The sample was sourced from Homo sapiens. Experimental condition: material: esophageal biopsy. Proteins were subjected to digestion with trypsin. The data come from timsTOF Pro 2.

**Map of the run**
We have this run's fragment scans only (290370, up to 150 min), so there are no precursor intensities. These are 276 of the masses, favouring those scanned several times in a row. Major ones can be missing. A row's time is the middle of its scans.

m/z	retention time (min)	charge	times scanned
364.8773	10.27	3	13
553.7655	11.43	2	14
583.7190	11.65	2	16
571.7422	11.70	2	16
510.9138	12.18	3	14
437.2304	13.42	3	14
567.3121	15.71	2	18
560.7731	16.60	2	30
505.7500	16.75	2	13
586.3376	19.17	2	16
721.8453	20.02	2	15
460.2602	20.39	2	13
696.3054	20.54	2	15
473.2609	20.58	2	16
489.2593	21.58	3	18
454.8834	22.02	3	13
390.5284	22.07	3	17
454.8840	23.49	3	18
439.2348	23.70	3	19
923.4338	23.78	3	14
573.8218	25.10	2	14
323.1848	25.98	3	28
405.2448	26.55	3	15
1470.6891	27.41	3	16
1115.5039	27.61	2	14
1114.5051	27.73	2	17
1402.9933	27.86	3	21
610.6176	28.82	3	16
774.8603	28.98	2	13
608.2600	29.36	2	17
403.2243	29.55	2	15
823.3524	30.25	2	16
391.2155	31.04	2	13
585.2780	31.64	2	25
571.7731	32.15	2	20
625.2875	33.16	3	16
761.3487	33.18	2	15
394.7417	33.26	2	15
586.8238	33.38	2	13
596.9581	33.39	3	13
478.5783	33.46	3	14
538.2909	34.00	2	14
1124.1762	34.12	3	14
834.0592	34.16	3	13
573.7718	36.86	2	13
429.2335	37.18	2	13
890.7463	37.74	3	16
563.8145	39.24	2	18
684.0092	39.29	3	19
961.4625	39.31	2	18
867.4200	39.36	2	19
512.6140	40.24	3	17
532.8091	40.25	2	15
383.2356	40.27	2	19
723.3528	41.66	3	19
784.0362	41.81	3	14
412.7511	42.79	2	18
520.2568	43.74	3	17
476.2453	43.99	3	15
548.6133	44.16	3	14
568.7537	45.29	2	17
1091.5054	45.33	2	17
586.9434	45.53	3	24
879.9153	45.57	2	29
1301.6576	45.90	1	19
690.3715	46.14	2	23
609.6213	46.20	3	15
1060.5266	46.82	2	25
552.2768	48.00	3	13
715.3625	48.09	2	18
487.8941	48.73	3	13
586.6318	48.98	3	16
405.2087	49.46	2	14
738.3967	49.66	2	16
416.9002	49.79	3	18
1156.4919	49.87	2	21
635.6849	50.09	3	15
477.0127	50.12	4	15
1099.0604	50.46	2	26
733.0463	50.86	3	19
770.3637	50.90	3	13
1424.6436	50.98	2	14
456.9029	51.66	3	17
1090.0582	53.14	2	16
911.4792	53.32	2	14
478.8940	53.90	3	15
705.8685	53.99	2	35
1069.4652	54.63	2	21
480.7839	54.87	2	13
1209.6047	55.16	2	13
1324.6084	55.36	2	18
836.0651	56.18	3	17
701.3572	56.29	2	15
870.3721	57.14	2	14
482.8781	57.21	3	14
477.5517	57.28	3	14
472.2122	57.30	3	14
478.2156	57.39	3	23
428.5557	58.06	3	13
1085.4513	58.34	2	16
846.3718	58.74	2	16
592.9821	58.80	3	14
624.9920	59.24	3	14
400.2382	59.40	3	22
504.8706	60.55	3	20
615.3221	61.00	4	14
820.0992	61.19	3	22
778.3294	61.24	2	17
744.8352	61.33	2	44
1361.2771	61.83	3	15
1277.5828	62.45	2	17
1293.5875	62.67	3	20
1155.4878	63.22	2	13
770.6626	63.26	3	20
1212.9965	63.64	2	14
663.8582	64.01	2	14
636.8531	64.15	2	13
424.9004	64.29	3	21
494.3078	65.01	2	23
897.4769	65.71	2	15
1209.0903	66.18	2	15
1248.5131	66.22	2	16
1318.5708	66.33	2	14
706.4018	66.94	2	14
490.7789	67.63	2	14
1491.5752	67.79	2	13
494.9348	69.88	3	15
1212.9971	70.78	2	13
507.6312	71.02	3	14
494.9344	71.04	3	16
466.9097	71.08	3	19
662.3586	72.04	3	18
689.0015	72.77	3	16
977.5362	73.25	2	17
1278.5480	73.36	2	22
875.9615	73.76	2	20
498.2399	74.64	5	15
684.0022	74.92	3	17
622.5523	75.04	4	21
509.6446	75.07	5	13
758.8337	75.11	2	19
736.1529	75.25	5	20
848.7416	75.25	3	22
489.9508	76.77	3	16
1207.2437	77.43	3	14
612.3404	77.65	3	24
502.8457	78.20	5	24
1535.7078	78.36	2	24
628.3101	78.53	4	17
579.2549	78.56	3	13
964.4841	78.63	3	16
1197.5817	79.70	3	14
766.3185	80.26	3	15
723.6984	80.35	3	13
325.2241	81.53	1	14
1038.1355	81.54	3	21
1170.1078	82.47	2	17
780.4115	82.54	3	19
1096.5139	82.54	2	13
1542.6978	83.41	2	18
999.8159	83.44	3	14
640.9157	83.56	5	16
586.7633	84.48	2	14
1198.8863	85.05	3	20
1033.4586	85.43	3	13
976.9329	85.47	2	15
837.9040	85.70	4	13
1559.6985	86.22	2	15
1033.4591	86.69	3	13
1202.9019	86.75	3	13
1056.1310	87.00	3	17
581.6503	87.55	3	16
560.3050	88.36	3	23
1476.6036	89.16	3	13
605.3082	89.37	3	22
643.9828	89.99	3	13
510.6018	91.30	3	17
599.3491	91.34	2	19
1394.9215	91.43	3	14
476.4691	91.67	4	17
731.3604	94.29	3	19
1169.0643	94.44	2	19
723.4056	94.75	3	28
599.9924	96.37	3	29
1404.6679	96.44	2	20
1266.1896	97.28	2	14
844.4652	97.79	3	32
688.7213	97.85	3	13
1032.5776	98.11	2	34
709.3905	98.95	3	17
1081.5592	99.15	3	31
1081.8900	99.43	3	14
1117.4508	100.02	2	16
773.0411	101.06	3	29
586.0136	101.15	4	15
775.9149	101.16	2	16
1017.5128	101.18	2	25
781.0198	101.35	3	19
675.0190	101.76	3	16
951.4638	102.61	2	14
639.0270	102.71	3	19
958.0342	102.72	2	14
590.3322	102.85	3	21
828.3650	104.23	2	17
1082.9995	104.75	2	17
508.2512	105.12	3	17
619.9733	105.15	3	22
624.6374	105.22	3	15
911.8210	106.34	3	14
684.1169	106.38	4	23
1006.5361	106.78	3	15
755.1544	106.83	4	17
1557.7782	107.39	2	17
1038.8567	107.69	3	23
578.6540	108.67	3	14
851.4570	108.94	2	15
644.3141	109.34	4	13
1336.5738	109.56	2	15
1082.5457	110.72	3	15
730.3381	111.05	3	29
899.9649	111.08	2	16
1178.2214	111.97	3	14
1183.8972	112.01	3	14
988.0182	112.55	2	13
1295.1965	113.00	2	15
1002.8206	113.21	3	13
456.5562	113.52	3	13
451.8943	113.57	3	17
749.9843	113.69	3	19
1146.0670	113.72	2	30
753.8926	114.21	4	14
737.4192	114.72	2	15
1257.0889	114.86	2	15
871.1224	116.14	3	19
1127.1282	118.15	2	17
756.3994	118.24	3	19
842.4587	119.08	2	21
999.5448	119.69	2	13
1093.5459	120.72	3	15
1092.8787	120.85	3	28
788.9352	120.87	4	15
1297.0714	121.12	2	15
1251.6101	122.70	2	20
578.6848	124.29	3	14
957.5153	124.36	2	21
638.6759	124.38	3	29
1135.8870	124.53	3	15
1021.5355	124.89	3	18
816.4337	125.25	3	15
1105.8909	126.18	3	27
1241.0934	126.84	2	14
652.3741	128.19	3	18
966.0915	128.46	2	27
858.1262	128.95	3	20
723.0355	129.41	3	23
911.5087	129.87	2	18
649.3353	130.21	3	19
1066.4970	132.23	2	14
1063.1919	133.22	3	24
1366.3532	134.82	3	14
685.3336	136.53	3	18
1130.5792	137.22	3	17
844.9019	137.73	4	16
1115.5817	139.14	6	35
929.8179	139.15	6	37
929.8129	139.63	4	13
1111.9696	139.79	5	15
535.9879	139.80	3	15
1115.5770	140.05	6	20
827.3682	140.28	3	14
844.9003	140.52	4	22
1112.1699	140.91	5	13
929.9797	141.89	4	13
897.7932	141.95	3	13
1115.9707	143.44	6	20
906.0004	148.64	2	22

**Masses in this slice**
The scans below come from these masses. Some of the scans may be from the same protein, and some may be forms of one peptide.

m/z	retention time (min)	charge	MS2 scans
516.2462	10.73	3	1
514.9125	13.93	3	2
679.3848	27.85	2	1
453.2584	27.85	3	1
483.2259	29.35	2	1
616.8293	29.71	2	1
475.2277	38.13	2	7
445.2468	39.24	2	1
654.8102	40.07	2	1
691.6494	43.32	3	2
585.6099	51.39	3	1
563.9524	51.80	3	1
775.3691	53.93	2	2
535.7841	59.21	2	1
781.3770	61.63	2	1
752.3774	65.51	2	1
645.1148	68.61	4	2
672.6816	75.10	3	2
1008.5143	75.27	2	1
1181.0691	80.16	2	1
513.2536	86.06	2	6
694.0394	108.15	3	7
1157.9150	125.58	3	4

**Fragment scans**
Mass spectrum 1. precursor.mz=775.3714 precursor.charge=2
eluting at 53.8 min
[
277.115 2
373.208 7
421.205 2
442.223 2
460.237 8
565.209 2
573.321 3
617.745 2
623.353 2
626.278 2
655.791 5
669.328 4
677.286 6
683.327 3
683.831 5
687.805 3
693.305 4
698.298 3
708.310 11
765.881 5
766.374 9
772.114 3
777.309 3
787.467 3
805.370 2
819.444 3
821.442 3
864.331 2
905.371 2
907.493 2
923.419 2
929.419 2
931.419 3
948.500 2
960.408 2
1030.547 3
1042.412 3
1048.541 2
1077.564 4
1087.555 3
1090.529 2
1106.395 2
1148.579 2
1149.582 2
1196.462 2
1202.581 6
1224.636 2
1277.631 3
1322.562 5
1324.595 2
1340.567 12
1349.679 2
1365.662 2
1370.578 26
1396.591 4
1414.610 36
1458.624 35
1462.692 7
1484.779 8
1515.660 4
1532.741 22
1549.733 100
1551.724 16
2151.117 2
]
Possible peptides:
1. SPYDGNETLLSPEK: probable, 90%
Assigned peaks:
y(3) 373.208
y(4) 460.237
y(5) 573.321
y(9) 1030.547
y(10) 1087.555
y(11) 1202.581
y(12)^2 683.327
y(13) 1462.692
b(8) 864.331
y(4)-H2O 442.223
parent 1549.733
y(12)^2 iso1 683.831

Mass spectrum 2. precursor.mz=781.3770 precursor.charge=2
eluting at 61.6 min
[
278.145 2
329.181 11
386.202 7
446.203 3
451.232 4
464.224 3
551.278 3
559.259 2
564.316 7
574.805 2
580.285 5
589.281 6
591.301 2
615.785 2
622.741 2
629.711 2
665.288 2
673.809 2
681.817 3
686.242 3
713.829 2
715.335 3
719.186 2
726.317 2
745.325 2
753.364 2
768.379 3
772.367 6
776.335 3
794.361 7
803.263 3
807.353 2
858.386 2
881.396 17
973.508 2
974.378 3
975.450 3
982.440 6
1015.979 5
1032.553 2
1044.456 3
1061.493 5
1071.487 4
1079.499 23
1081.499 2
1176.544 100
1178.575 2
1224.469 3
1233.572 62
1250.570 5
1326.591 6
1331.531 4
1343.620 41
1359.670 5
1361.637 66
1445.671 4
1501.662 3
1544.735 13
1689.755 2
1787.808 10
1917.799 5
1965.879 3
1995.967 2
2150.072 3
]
Possible peptides:
1. TVQGPPTSDDIFER: secure, 99%
Assigned peaks:
y(3) 451.232
y(4) 564.316
y(6) 794.361
y(7) 881.396
y(8) 982.440
y(9) 1079.499
y(10) 1176.544
y(11) 1233.572
y(12) 1361.637
b(3) 329.181
b(4) 386.202
b(8) 768.379
y(9)-H2O 1061.493
y(12)-H2O 1343.620
parent-H2O^2 772.367

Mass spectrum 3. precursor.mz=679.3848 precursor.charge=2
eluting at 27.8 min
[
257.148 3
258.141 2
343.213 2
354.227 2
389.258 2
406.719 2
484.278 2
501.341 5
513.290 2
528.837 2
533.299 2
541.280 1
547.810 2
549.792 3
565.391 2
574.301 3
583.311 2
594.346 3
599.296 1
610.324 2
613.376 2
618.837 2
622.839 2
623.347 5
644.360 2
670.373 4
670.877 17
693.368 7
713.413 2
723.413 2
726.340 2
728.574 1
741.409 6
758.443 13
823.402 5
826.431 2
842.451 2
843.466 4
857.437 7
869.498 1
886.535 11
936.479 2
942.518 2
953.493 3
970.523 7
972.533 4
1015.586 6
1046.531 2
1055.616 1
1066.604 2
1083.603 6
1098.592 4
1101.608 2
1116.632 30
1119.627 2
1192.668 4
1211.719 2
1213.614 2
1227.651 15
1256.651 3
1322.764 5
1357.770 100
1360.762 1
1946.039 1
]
Possible peptides:
1. LQTEKQELLQK: secure, 99%
Assigned peaks:
y(4) 501.341
y(6) 758.443
y(7) 886.535
y(8) 1015.586
y(9) 1116.632
y(10)^2 622.839
b(7) 857.437
b(8) 970.523
b(9) 1083.603
y(2)-NH3 258.141
y(6)-NH3 741.409
y(7)-NH3 869.498
y(10)-NH3 1227.651
b(5)-NH3 583.311
b(8)-NH3 953.493
b(9)-H2O^2 533.299
a(9) 1055.616
parent-H2O^2 670.373
parent-NH3^2 670.877
parent 1357.770
internal QELL 484.278

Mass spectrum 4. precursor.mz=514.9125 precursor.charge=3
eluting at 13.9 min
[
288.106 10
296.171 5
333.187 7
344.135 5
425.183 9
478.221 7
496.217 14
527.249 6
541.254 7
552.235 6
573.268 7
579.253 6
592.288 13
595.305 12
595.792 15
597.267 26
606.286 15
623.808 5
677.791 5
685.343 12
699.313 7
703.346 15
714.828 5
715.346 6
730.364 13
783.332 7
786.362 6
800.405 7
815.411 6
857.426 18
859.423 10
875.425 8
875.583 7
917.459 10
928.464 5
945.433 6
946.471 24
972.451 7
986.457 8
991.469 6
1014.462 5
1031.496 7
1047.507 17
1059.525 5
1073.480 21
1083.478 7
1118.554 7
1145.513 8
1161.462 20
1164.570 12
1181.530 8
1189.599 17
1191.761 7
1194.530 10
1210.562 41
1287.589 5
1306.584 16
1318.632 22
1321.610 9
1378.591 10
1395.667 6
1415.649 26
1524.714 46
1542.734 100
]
Possible peptides:
1. HSEAATAQREEWK: secure, 99%
Assigned peaks:
y(2) 333.187
y(6) 875.425
y(7) 946.471
y(8) 1047.507
y(9) 1118.554
y(10) 1189.599
y(10)^2 595.305
y(11) 1318.632
y(12)^2 703.346
b(4) 425.183
b(5) 496.217
b(6) 597.267
b(10)^2 541.254
b(11) 1210.562
y(4)-H2O 573.268
y(5)-NH3 730.364
y(6)-H2O 857.426
y(7)-H2O 928.464
b(6)-H2O 579.253
b(12)-H2O 1378.591
parent 1542.734

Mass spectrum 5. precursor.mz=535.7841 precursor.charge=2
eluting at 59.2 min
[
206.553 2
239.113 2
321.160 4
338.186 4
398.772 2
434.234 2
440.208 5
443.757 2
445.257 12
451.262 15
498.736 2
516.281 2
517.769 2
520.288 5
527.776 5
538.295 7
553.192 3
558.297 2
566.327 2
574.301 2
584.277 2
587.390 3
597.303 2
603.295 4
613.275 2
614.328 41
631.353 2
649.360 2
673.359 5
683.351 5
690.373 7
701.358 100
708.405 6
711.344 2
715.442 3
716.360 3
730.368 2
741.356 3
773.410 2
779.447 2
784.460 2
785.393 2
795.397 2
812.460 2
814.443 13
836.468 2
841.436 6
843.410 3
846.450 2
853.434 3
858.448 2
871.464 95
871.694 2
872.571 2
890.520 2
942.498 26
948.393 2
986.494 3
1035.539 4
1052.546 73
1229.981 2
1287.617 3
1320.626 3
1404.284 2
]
Possible peptides:
1. QAGLSYIRY: secure, 99%
Assigned peaks:
y(2) 338.186
y(3) 451.262
y(4) 614.328
y(5) 701.358
y(6) 814.443
y(7) 871.464
y(8) 942.498
y(2)-NH3 321.160
y(3)-NH3 434.234
y(4)-NH3 597.303
y(5)-H2O 683.351
b(3)-H2O 239.113
b(5)-NH3 440.208
b(7)-NH3 716.360
internal SYIR 520.288

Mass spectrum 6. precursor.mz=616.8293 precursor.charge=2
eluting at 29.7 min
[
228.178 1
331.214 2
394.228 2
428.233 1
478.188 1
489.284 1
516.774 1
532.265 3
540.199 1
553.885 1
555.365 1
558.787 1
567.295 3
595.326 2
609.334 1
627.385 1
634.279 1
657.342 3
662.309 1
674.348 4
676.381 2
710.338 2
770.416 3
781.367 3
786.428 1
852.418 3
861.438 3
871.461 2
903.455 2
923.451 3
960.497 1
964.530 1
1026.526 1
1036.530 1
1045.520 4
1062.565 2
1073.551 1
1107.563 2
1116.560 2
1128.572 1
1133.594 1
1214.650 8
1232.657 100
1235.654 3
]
Possible peptides:
1. VASSTLLDDRR: secure, 99%
Assigned peaks:
y(2) 331.214
y(5) 674.348
y(6)^2 394.228
y(9) 1062.565
y(10) 1133.594
y(10)^2 567.295
y(3)-H2O 428.233
y(5)-NH3 657.342
y(6)-NH3 770.416
y(7)-NH3 871.461
y(9)-NH3 1045.520
y(10)-NH3 1116.560
y(10)-NH3^2 558.787
parent 1232.657

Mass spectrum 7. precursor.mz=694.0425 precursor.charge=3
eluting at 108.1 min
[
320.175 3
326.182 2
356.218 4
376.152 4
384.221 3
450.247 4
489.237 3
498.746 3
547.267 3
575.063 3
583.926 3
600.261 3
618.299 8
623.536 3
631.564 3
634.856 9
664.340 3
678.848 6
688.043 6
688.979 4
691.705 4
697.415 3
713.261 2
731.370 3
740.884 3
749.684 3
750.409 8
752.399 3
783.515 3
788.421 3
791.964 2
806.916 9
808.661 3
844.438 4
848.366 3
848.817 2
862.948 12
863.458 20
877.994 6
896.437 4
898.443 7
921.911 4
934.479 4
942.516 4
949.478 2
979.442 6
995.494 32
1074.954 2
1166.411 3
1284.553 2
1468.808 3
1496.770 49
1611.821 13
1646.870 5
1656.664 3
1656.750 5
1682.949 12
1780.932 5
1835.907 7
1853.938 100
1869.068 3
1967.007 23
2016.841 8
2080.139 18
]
Possible peptides:
1. LLEIDPYLKPYAVDFQR: secure, 99%
Assigned peaks:
y(3) 450.247
y(5) 664.340
y(7) 898.443
y(8) 995.494
y(12) 1496.770
y(13) 1611.821
y(14)^2 862.948
y(15) 1853.938
y(16) 1967.007
b(3) 356.218
b(7) 844.438
y(4)-H2O 547.267
y(8)-H2O^2 489.237
y(15)-H2O 1835.907
parent-H2O^3 688.043
internal DPY 376.152

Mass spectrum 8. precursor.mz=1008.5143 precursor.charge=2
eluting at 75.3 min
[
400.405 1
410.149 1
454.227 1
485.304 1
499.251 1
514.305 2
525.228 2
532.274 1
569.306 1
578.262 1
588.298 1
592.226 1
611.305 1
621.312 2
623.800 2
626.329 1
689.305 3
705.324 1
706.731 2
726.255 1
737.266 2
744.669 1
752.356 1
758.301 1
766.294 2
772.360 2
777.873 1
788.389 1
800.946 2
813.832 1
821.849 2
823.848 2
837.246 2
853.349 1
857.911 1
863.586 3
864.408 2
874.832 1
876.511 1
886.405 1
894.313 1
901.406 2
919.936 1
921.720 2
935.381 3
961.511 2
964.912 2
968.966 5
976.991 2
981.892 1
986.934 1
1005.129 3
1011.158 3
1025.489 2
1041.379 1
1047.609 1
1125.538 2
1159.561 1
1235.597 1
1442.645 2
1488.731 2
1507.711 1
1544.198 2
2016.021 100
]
Possible peptides:
1. KDGLVSLLTTSEGADEPQR: uncertain, 60%
Assigned peaks:
y(7) 772.360
y(8) 901.406
y(14)^2 752.356
parent 2016.021

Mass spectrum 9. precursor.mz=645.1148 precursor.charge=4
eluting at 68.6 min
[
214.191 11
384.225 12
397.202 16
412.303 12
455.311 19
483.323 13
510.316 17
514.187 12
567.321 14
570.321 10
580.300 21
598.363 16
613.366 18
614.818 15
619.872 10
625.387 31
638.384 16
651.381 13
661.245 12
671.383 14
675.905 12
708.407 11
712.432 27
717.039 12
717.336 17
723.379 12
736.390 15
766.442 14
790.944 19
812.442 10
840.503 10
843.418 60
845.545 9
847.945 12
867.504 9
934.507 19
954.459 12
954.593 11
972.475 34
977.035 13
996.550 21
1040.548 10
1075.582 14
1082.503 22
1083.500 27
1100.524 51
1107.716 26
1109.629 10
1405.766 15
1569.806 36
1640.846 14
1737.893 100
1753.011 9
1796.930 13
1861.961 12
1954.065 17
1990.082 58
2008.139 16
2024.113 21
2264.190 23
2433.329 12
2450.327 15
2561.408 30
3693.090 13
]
Possible peptides:
1. KIAVAAASKPAVEIKQEGDTFYIK: secure, 99%
Assigned peaks:
y(4) 570.321
y(5) 671.383
y(7) 843.418
y(8) 972.475
y(9) 1100.524
y(10)^2 614.818
y(13) 1569.806
y(14) 1640.846
y(15) 1737.893
y(17)^2 977.035
b(5) 483.323
b(8) 712.432
b(20) 2008.139
y(8)-H2O 954.459
y(9)-H2O 1082.503
y(9)-NH3 1083.500
b(20)-H2O 1990.082
a(2) 214.191
internal ASKP 384.225
internal PAVEIK 638.384

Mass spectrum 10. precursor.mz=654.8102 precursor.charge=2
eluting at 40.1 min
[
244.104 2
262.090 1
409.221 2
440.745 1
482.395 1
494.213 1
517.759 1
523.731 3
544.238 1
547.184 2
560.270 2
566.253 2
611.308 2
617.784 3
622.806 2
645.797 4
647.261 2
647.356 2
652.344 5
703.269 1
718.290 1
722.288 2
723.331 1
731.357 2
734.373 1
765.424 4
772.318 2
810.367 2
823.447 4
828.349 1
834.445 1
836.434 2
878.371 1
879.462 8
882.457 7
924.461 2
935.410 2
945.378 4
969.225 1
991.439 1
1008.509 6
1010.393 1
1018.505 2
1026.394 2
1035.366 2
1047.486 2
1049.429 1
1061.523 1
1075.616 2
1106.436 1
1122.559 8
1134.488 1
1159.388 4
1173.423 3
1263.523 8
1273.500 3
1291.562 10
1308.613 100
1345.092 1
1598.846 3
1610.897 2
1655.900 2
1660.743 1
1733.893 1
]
Possible peptides:
1. GENEGGIDKFSR: secure, 99%
Assigned peaks:
y(3) 409.221
y(5) 652.344
y(6) 765.424
y(8) 879.462
y(9) 1008.509
y(10) 1122.559
b(8) 772.318
b(10) 1047.486
b(11) 1134.488
y(11)-NH3^2 617.784
parent-H2O^2 645.797

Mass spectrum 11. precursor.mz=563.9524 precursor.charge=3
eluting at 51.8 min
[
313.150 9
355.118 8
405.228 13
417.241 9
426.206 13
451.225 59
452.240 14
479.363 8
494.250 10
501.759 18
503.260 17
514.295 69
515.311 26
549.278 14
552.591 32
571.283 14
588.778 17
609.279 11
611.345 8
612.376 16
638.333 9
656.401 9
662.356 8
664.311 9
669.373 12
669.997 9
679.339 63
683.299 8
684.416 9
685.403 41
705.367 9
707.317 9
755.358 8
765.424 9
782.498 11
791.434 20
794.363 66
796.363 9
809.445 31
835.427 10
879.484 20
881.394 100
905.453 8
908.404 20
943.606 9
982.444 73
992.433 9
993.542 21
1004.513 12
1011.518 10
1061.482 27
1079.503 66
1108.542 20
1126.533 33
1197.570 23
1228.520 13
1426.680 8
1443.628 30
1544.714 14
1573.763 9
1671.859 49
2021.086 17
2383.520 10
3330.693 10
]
Compared with scan 2, the neutral mass is about 128.10 Da heavier. The peaks in common include scan 2's y(3), y(6), y(7), y(8) and y(9). Shifted by that mass: scan 2's b(4) to 514.295 (b(5) here).
Possible peptides:
1. KTVQGPPTSDDIFER: secure, 99%
Assigned peaks:
y(3) 451.225
y(5) 679.339
y(6) 794.363
y(7) 881.394
y(8) 982.444
y(9) 1079.503
y(10)^2 588.778
b(5) 514.295
b(6) 611.345
b(8) 809.445
b(8)^2 405.228
b(10) 1011.518
b(11) 1126.533
y(9)-H2O 1061.482
y(14)-NH3 1544.714
b(8)-H2O 791.434

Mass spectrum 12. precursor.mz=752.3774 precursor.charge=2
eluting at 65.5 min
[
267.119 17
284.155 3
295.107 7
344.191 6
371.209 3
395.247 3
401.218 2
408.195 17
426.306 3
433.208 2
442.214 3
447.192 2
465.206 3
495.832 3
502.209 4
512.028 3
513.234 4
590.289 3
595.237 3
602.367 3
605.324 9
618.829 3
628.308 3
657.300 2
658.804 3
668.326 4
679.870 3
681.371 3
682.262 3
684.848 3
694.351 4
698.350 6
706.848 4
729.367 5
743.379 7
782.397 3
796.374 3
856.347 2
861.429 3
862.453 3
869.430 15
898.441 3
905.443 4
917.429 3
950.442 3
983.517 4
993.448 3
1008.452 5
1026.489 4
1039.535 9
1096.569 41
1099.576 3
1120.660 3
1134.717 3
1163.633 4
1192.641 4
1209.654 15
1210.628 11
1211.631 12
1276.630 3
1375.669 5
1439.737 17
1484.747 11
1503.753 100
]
Possible peptides:
1. M(+15.99)FIGGLSW(+3.99)DTTKK: outside chance, 30%
Assigned peaks:
y(6) 782.397
y(7) 869.430
y(9) 1039.535
y(10) 1096.569
y(11) 1209.654
y(11)^2 605.324
b(2) 295.107
b(3) 408.195
b(4) 465.206
y(11)-NH3 1192.641
b(4)-CH4SO 401.218
a(2) 267.119
parent-H2O^2 743.379

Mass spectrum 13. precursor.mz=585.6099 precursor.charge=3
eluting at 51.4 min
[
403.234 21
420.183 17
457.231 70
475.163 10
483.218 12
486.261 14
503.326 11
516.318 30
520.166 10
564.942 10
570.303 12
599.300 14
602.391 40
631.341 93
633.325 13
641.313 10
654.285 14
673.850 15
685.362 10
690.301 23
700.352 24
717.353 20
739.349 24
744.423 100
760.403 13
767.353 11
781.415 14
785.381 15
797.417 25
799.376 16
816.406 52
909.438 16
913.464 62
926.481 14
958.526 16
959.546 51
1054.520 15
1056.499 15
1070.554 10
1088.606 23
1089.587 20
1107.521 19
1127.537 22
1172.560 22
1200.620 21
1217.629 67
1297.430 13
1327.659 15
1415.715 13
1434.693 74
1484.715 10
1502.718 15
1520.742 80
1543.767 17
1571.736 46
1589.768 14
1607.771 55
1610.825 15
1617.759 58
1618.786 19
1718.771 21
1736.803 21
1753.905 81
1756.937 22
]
Possible peptides:
1. M(+15.99)SSSEEESKIDLLDR: secure, 99%
Assigned peaks:
y(3) 403.234
y(4) 516.318
y(5) 631.341
y(6) 744.423
y(8) 959.546
y(9) 1088.606
y(10) 1217.629
y(11)^2 673.850
y(12)^2 717.353
y(13) 1520.742
y(14) 1607.771
y(10)-NH3 1200.620
y(12)-H2O 1415.715
y(13)-H2O 1502.718
y(14)-H2O 1589.768
b(5)-H2O 520.166
internal DLLD 457.231
internal SEEE 475.163

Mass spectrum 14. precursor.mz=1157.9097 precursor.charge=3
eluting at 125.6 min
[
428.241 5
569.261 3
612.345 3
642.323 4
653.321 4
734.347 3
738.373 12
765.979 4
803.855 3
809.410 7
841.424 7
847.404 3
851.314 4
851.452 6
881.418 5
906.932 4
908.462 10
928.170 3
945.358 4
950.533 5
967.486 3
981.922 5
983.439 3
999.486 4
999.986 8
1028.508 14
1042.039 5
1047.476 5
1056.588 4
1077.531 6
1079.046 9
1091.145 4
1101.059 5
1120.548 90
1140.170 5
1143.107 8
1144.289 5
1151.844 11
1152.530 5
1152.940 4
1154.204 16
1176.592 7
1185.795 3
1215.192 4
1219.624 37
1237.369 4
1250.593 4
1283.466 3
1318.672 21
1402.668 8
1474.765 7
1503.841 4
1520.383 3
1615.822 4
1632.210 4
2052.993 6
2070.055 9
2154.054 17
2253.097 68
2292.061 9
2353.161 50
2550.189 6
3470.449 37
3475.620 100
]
Possible peptides:
1. ALQDPNVAAFM(+15.99)VEPIQGEAGVVVPDPGYLM(+15.99)GVR: probable, 90%
Assigned peaks:
y(8) 908.462
y(10) 1120.548
y(11) 1219.624
y(12) 1318.672
y(14) 1474.765
y(20) 2070.055
b(7) 738.373
b(8) 809.410
b(13) 1402.668
b(21) 2154.054
b(22) 2253.097

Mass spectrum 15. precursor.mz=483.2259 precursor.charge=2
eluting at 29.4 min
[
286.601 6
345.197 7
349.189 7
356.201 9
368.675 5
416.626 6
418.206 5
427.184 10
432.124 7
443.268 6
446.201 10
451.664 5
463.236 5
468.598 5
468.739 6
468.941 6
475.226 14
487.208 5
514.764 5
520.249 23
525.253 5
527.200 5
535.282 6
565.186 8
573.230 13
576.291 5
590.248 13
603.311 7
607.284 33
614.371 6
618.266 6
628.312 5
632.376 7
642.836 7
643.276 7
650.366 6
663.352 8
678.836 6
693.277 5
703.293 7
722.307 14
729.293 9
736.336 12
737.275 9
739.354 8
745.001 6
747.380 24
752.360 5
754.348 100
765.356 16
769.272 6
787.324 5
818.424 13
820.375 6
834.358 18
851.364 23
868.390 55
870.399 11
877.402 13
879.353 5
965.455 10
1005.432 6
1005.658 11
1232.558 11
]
Possible peptides:
1. PNFSGNW(+15.99)K: favoured, 75%
Assigned peaks:
y(2) 349.189
y(4) 520.249
y(5) 607.284
y(6) 754.348
y(7) 868.390
b(4) 446.201
y(5)-NH3 590.248
y(6)-H2O 736.336
y(6)-H2O^2 368.675
y(7)-NH3 851.364
a(4) 418.206

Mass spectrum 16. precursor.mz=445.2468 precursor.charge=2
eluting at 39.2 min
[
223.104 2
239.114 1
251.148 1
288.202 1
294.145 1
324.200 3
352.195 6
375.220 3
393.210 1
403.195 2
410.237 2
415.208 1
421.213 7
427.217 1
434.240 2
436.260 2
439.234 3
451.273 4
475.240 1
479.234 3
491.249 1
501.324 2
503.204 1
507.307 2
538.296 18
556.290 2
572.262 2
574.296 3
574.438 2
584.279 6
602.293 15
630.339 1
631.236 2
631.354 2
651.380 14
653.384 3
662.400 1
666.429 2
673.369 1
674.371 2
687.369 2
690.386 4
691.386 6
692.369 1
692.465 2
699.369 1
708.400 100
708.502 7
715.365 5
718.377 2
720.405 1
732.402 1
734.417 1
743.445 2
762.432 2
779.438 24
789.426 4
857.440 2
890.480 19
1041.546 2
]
Possible peptides: unassigned

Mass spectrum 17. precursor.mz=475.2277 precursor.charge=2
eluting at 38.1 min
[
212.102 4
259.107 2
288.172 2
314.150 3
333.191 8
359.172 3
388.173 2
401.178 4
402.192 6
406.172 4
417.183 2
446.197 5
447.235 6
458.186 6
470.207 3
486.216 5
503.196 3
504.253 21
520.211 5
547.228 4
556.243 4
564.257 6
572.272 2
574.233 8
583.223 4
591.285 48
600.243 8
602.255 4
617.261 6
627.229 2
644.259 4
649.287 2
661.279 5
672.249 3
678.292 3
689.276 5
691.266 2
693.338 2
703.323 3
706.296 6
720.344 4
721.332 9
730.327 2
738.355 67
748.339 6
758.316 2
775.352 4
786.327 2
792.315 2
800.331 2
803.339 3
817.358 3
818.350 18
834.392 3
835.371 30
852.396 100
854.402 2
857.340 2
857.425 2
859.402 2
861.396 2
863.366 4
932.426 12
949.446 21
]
Possible peptides:
1. PNFSGNWK: secure, 99%
Assigned peaks:
y(2) 333.191
y(3) 447.235
y(4) 504.253
y(5) 591.285
y(6) 738.355
y(7) 852.396
b(2) 212.102
b(3) 359.172
b(4) 446.197
b(6) 617.261
b(7) 803.339
y(6)-H2O 720.344
y(6)-NH3 721.332
y(7)-H2O 834.392
y(7)-NH3 835.371
b(6)-NH3 600.243
b(7)-NH3 786.327
a(7) 775.352
parent 949.446
internal NFSG 406.172

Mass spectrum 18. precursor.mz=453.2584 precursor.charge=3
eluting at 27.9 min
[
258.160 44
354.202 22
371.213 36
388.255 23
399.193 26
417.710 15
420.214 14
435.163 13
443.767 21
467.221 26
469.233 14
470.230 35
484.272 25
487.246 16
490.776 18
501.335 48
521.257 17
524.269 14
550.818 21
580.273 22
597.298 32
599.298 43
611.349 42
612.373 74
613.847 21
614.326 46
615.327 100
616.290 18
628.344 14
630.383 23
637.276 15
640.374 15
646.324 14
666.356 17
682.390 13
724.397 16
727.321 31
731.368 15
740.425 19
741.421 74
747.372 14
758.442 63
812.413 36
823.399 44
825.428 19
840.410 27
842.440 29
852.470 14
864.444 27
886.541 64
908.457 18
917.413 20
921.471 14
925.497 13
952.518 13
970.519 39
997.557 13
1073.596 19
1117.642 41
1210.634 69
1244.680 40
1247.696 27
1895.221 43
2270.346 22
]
Same neutral mass as scan 3, in a different charge state and at about the same time. Recurring here: that scan's b(8), y(4), y(6) and y(7).
Possible peptides:
1. LQTEKQELLQK: secure, 99%
Assigned peaks:
y(3) 388.255
y(4) 501.335
y(5) 630.383
y(6) 758.442
y(7) 886.541
y(7)^2 443.767
y(10) 1244.680
b(8) 970.519
y(5)-H2O 612.373
y(6)-H2O 740.425
y(6)-NH3 741.421
y(6)-NH3^2 371.213
y(8)-H2O 997.557
y(10)-H2O^2 613.847
y(10)-NH3^2 614.326
b(7)-NH3 840.410
b(7)-H2O^2 420.214
b(8)-H2O 952.518

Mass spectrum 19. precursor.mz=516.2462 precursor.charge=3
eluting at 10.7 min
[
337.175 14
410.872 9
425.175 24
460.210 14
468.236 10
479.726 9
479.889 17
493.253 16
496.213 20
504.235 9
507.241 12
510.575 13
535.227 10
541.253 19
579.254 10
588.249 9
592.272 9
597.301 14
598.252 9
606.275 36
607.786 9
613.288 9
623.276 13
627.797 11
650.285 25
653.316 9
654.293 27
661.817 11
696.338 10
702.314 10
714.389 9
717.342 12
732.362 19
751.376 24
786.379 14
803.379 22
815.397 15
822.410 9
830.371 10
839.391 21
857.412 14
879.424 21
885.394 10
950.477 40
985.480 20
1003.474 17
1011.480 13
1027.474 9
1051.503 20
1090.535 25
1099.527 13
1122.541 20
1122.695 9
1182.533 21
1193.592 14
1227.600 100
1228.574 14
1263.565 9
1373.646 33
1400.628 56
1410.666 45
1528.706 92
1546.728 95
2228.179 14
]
Against scan 4, this peptide measures about 4.00 Da heavier. Recurring here: that scan's b(4), b(5) and b(10)^2. Moved by the same mass: that scan's y(6) to 879.424, y(7) to 950.477, y(8) to 1051.503, y(9) to 1122.541, y(10) to 1193.592.
Possible peptides:
1. HSEAATAQREEW(+3.99)K: probable, 85%
Assigned peaks:
y(5) 751.376
y(6) 879.424
y(7) 950.477
y(8) 1051.503
y(9) 1122.541
y(10) 1193.592
y(10)^2 597.301
y(11)^2 661.817
b(4) 425.175
b(5) 496.213
b(10)^2 541.253
b(12) 1400.628
y(11)-NH3^2 653.316
y(12)-H2O^2 696.338
b(6)-H2O 579.254
b(7)-H2O 650.285
parent-NH3^3 510.575
parent 1546.728

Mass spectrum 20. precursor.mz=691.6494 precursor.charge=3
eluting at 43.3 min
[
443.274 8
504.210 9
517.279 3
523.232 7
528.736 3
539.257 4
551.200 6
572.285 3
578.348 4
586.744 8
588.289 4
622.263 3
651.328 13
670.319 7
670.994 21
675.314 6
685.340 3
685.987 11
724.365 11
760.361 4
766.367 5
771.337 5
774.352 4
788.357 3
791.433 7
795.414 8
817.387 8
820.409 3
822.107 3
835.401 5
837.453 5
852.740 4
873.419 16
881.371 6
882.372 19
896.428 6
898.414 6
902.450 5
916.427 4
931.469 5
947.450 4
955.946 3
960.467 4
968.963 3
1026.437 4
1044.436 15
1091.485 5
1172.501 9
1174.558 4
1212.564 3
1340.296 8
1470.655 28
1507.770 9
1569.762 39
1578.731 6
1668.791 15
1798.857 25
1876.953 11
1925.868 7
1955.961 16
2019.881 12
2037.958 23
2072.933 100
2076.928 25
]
Possible peptides:
1. M(+15.99)QEVVANLQYDDGSGM(+15.99)KR: secure, 99%
Assigned peaks:
y(6) 651.328
y(8) 881.371
y(9) 1044.436
y(10) 1172.501
y(10)^2 586.744
y(13) 1470.655
y(15) 1668.791
y(17) 1925.868
b(4) 504.210
b(7) 788.357
y(9)-H2O 1026.437
b(7)-NH3 771.337
b(10)-H2O 1174.558
a(7) 760.361
parent-CH4SO^3 670.319
parent 2072.933

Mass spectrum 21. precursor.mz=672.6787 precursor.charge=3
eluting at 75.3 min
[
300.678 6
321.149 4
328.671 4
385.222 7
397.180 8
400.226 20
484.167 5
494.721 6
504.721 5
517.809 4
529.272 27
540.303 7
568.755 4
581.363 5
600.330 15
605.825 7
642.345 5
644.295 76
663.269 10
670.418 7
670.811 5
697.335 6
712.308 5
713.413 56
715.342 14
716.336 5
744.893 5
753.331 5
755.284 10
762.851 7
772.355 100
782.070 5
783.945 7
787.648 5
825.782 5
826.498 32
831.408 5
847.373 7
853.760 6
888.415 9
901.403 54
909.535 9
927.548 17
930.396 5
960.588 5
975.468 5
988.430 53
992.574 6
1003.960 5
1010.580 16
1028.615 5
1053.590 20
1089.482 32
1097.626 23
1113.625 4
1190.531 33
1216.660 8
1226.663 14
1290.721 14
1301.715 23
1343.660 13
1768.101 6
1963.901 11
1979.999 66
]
Possible peptides:
1. KDGLVSLLTTSEGADEPQR: secure, 99%
Assigned peaks:
y(3) 400.226
y(4) 529.272
y(5) 644.295
y(6) 715.342
y(7) 772.355
y(8) 901.403
y(9) 988.430
y(9)^2 494.721
y(10) 1089.482
y(11) 1190.531
b(6) 600.330
b(7) 713.413
b(8) 826.498
b(9) 927.548
b(10) 1028.615
b(13) 1301.715
y(6)-H2O 697.335
b(9)-H2O 909.535
b(10)-H2O 1010.580
b(11)-H2O 1097.626
b(12)-H2O 1226.663
b(13)-H2O^2 642.345

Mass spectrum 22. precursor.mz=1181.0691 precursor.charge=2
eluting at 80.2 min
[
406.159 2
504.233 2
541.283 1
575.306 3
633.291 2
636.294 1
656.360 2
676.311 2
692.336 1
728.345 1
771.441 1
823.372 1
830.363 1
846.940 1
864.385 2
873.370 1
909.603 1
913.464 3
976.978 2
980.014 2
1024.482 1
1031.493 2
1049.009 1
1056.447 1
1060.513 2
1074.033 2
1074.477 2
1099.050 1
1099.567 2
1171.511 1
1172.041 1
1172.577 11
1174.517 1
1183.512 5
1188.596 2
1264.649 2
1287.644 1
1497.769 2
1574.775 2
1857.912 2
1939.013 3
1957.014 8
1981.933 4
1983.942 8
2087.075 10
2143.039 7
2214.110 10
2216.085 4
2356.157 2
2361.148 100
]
Possible peptides:
1. TYLSEGPYYVKPVSTTAVEGAE: secure, 99%
Assigned peaks:
y(5) 504.233
y(7) 676.311
y(9) 864.385
y(11) 1060.513
y(12) 1188.596
y(19) 1983.942
y(20)^2 1049.009
b(9) 1074.477
b(13) 1497.769
b(17) 1857.912
b(18) 1957.014
b(20) 2143.039
b(21) 2214.110
y(16)-H2O^2 846.940
b(6)-H2O 633.291
b(9)-H2O 1056.447
b(18)-H2O 1939.013
b(21)-NH3^2 1099.050
parent-NH3^2 1172.577
parent 2361.148

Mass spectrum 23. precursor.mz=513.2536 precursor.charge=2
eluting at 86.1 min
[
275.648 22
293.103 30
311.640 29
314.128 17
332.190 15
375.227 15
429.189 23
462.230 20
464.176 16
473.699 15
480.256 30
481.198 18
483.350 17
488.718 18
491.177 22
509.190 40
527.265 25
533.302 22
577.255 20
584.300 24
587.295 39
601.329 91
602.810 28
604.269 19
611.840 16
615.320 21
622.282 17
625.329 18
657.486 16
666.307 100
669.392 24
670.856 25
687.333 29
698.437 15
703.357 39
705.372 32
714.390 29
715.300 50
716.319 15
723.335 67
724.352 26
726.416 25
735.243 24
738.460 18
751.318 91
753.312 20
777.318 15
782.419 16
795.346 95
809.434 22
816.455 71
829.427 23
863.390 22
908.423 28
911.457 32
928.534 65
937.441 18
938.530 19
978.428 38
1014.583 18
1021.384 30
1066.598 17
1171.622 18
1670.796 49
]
Possible peptides: no reliable match

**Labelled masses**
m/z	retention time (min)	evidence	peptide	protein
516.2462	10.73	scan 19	HSEAATAQREEW(+3.99)K	HNRNPD
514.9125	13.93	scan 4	HSEAATAQREEWK	HNRNPD
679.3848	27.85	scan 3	LQTEKQELLQK	USO1
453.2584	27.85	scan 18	LQTEKQELLQK	USO1
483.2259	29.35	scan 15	PNFSGNW(+15.99)K (uncertain)	CRABP2, if the peptide is right
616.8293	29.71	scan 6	VASSTLLDDRR	USO1
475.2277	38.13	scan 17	PNFSGNWK	CRABP2
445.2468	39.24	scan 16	unassigned	-
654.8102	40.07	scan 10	GENEGGIDKFSR	GBE1
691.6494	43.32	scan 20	M(+15.99)QEVVANLQYDDGSGM(+15.99)KR	DDB1
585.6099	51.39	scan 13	M(+15.99)SSSEEESKIDLLDR	YARS1
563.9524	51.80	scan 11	KTVQGPPTSDDIFER	OAT
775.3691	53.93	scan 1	SPYDGNETLLSPEK	QTRT1
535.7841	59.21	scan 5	QAGLSYIRY	ATP5F1EP2 (or a close relative)
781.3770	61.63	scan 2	TVQGPPTSDDIFER	OAT
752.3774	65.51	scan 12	M(+15.99)FIGGLSW(+3.99)DTTKK (only a guess)	HNRNPD, if the peptide is right
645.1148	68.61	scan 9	KIAVAAASKPAVEIKQEGDTFYIK	CRABP2
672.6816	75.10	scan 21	KDGLVSLLTTSEGADEPQR	GALK1
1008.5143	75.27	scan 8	KDGLVSLLTTSEGADEPQR (uncertain)	GALK1, if the peptide is right
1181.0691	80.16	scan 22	TYLSEGPYYVKPVSTTAVEGAE	PSMD5
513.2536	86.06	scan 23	unassigned	-
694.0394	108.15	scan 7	LLEIDPYLKPYAVDFQR	GBE1
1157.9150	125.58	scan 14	ALQDPNVAAFM(+15.99)VEPIQGEAGVVVPDPGYLM(+15.99)GVR	OAT

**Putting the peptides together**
- Scans 2, 11 and 14: 3 peptides of Ornithine aminotransferase, mitochondrial (OAT, P04181). These scans cover residues 32-46 and 218-250 of its 439 residues.
- Scans 3, 6 and 18: 2 peptides of General vesicular transport factor p115 (USO1, O60763). These scans cover residues 30-40 and 811-821 of its 962 residues.
- Scans 7 and 10: 2 peptides of 1,4-alpha-glucan-branching enzyme (GBE1, Q04446). These scans cover residues 31-47 and 60-71 of its 702 residues.
- Scans 9 and 17: 2 peptides of Cellular retinoic acid-binding protein 2 (CRABP2, P29373). These scans cover residues 2-9 and 31-54 of its 138 residues. Scan 15 may belong here too.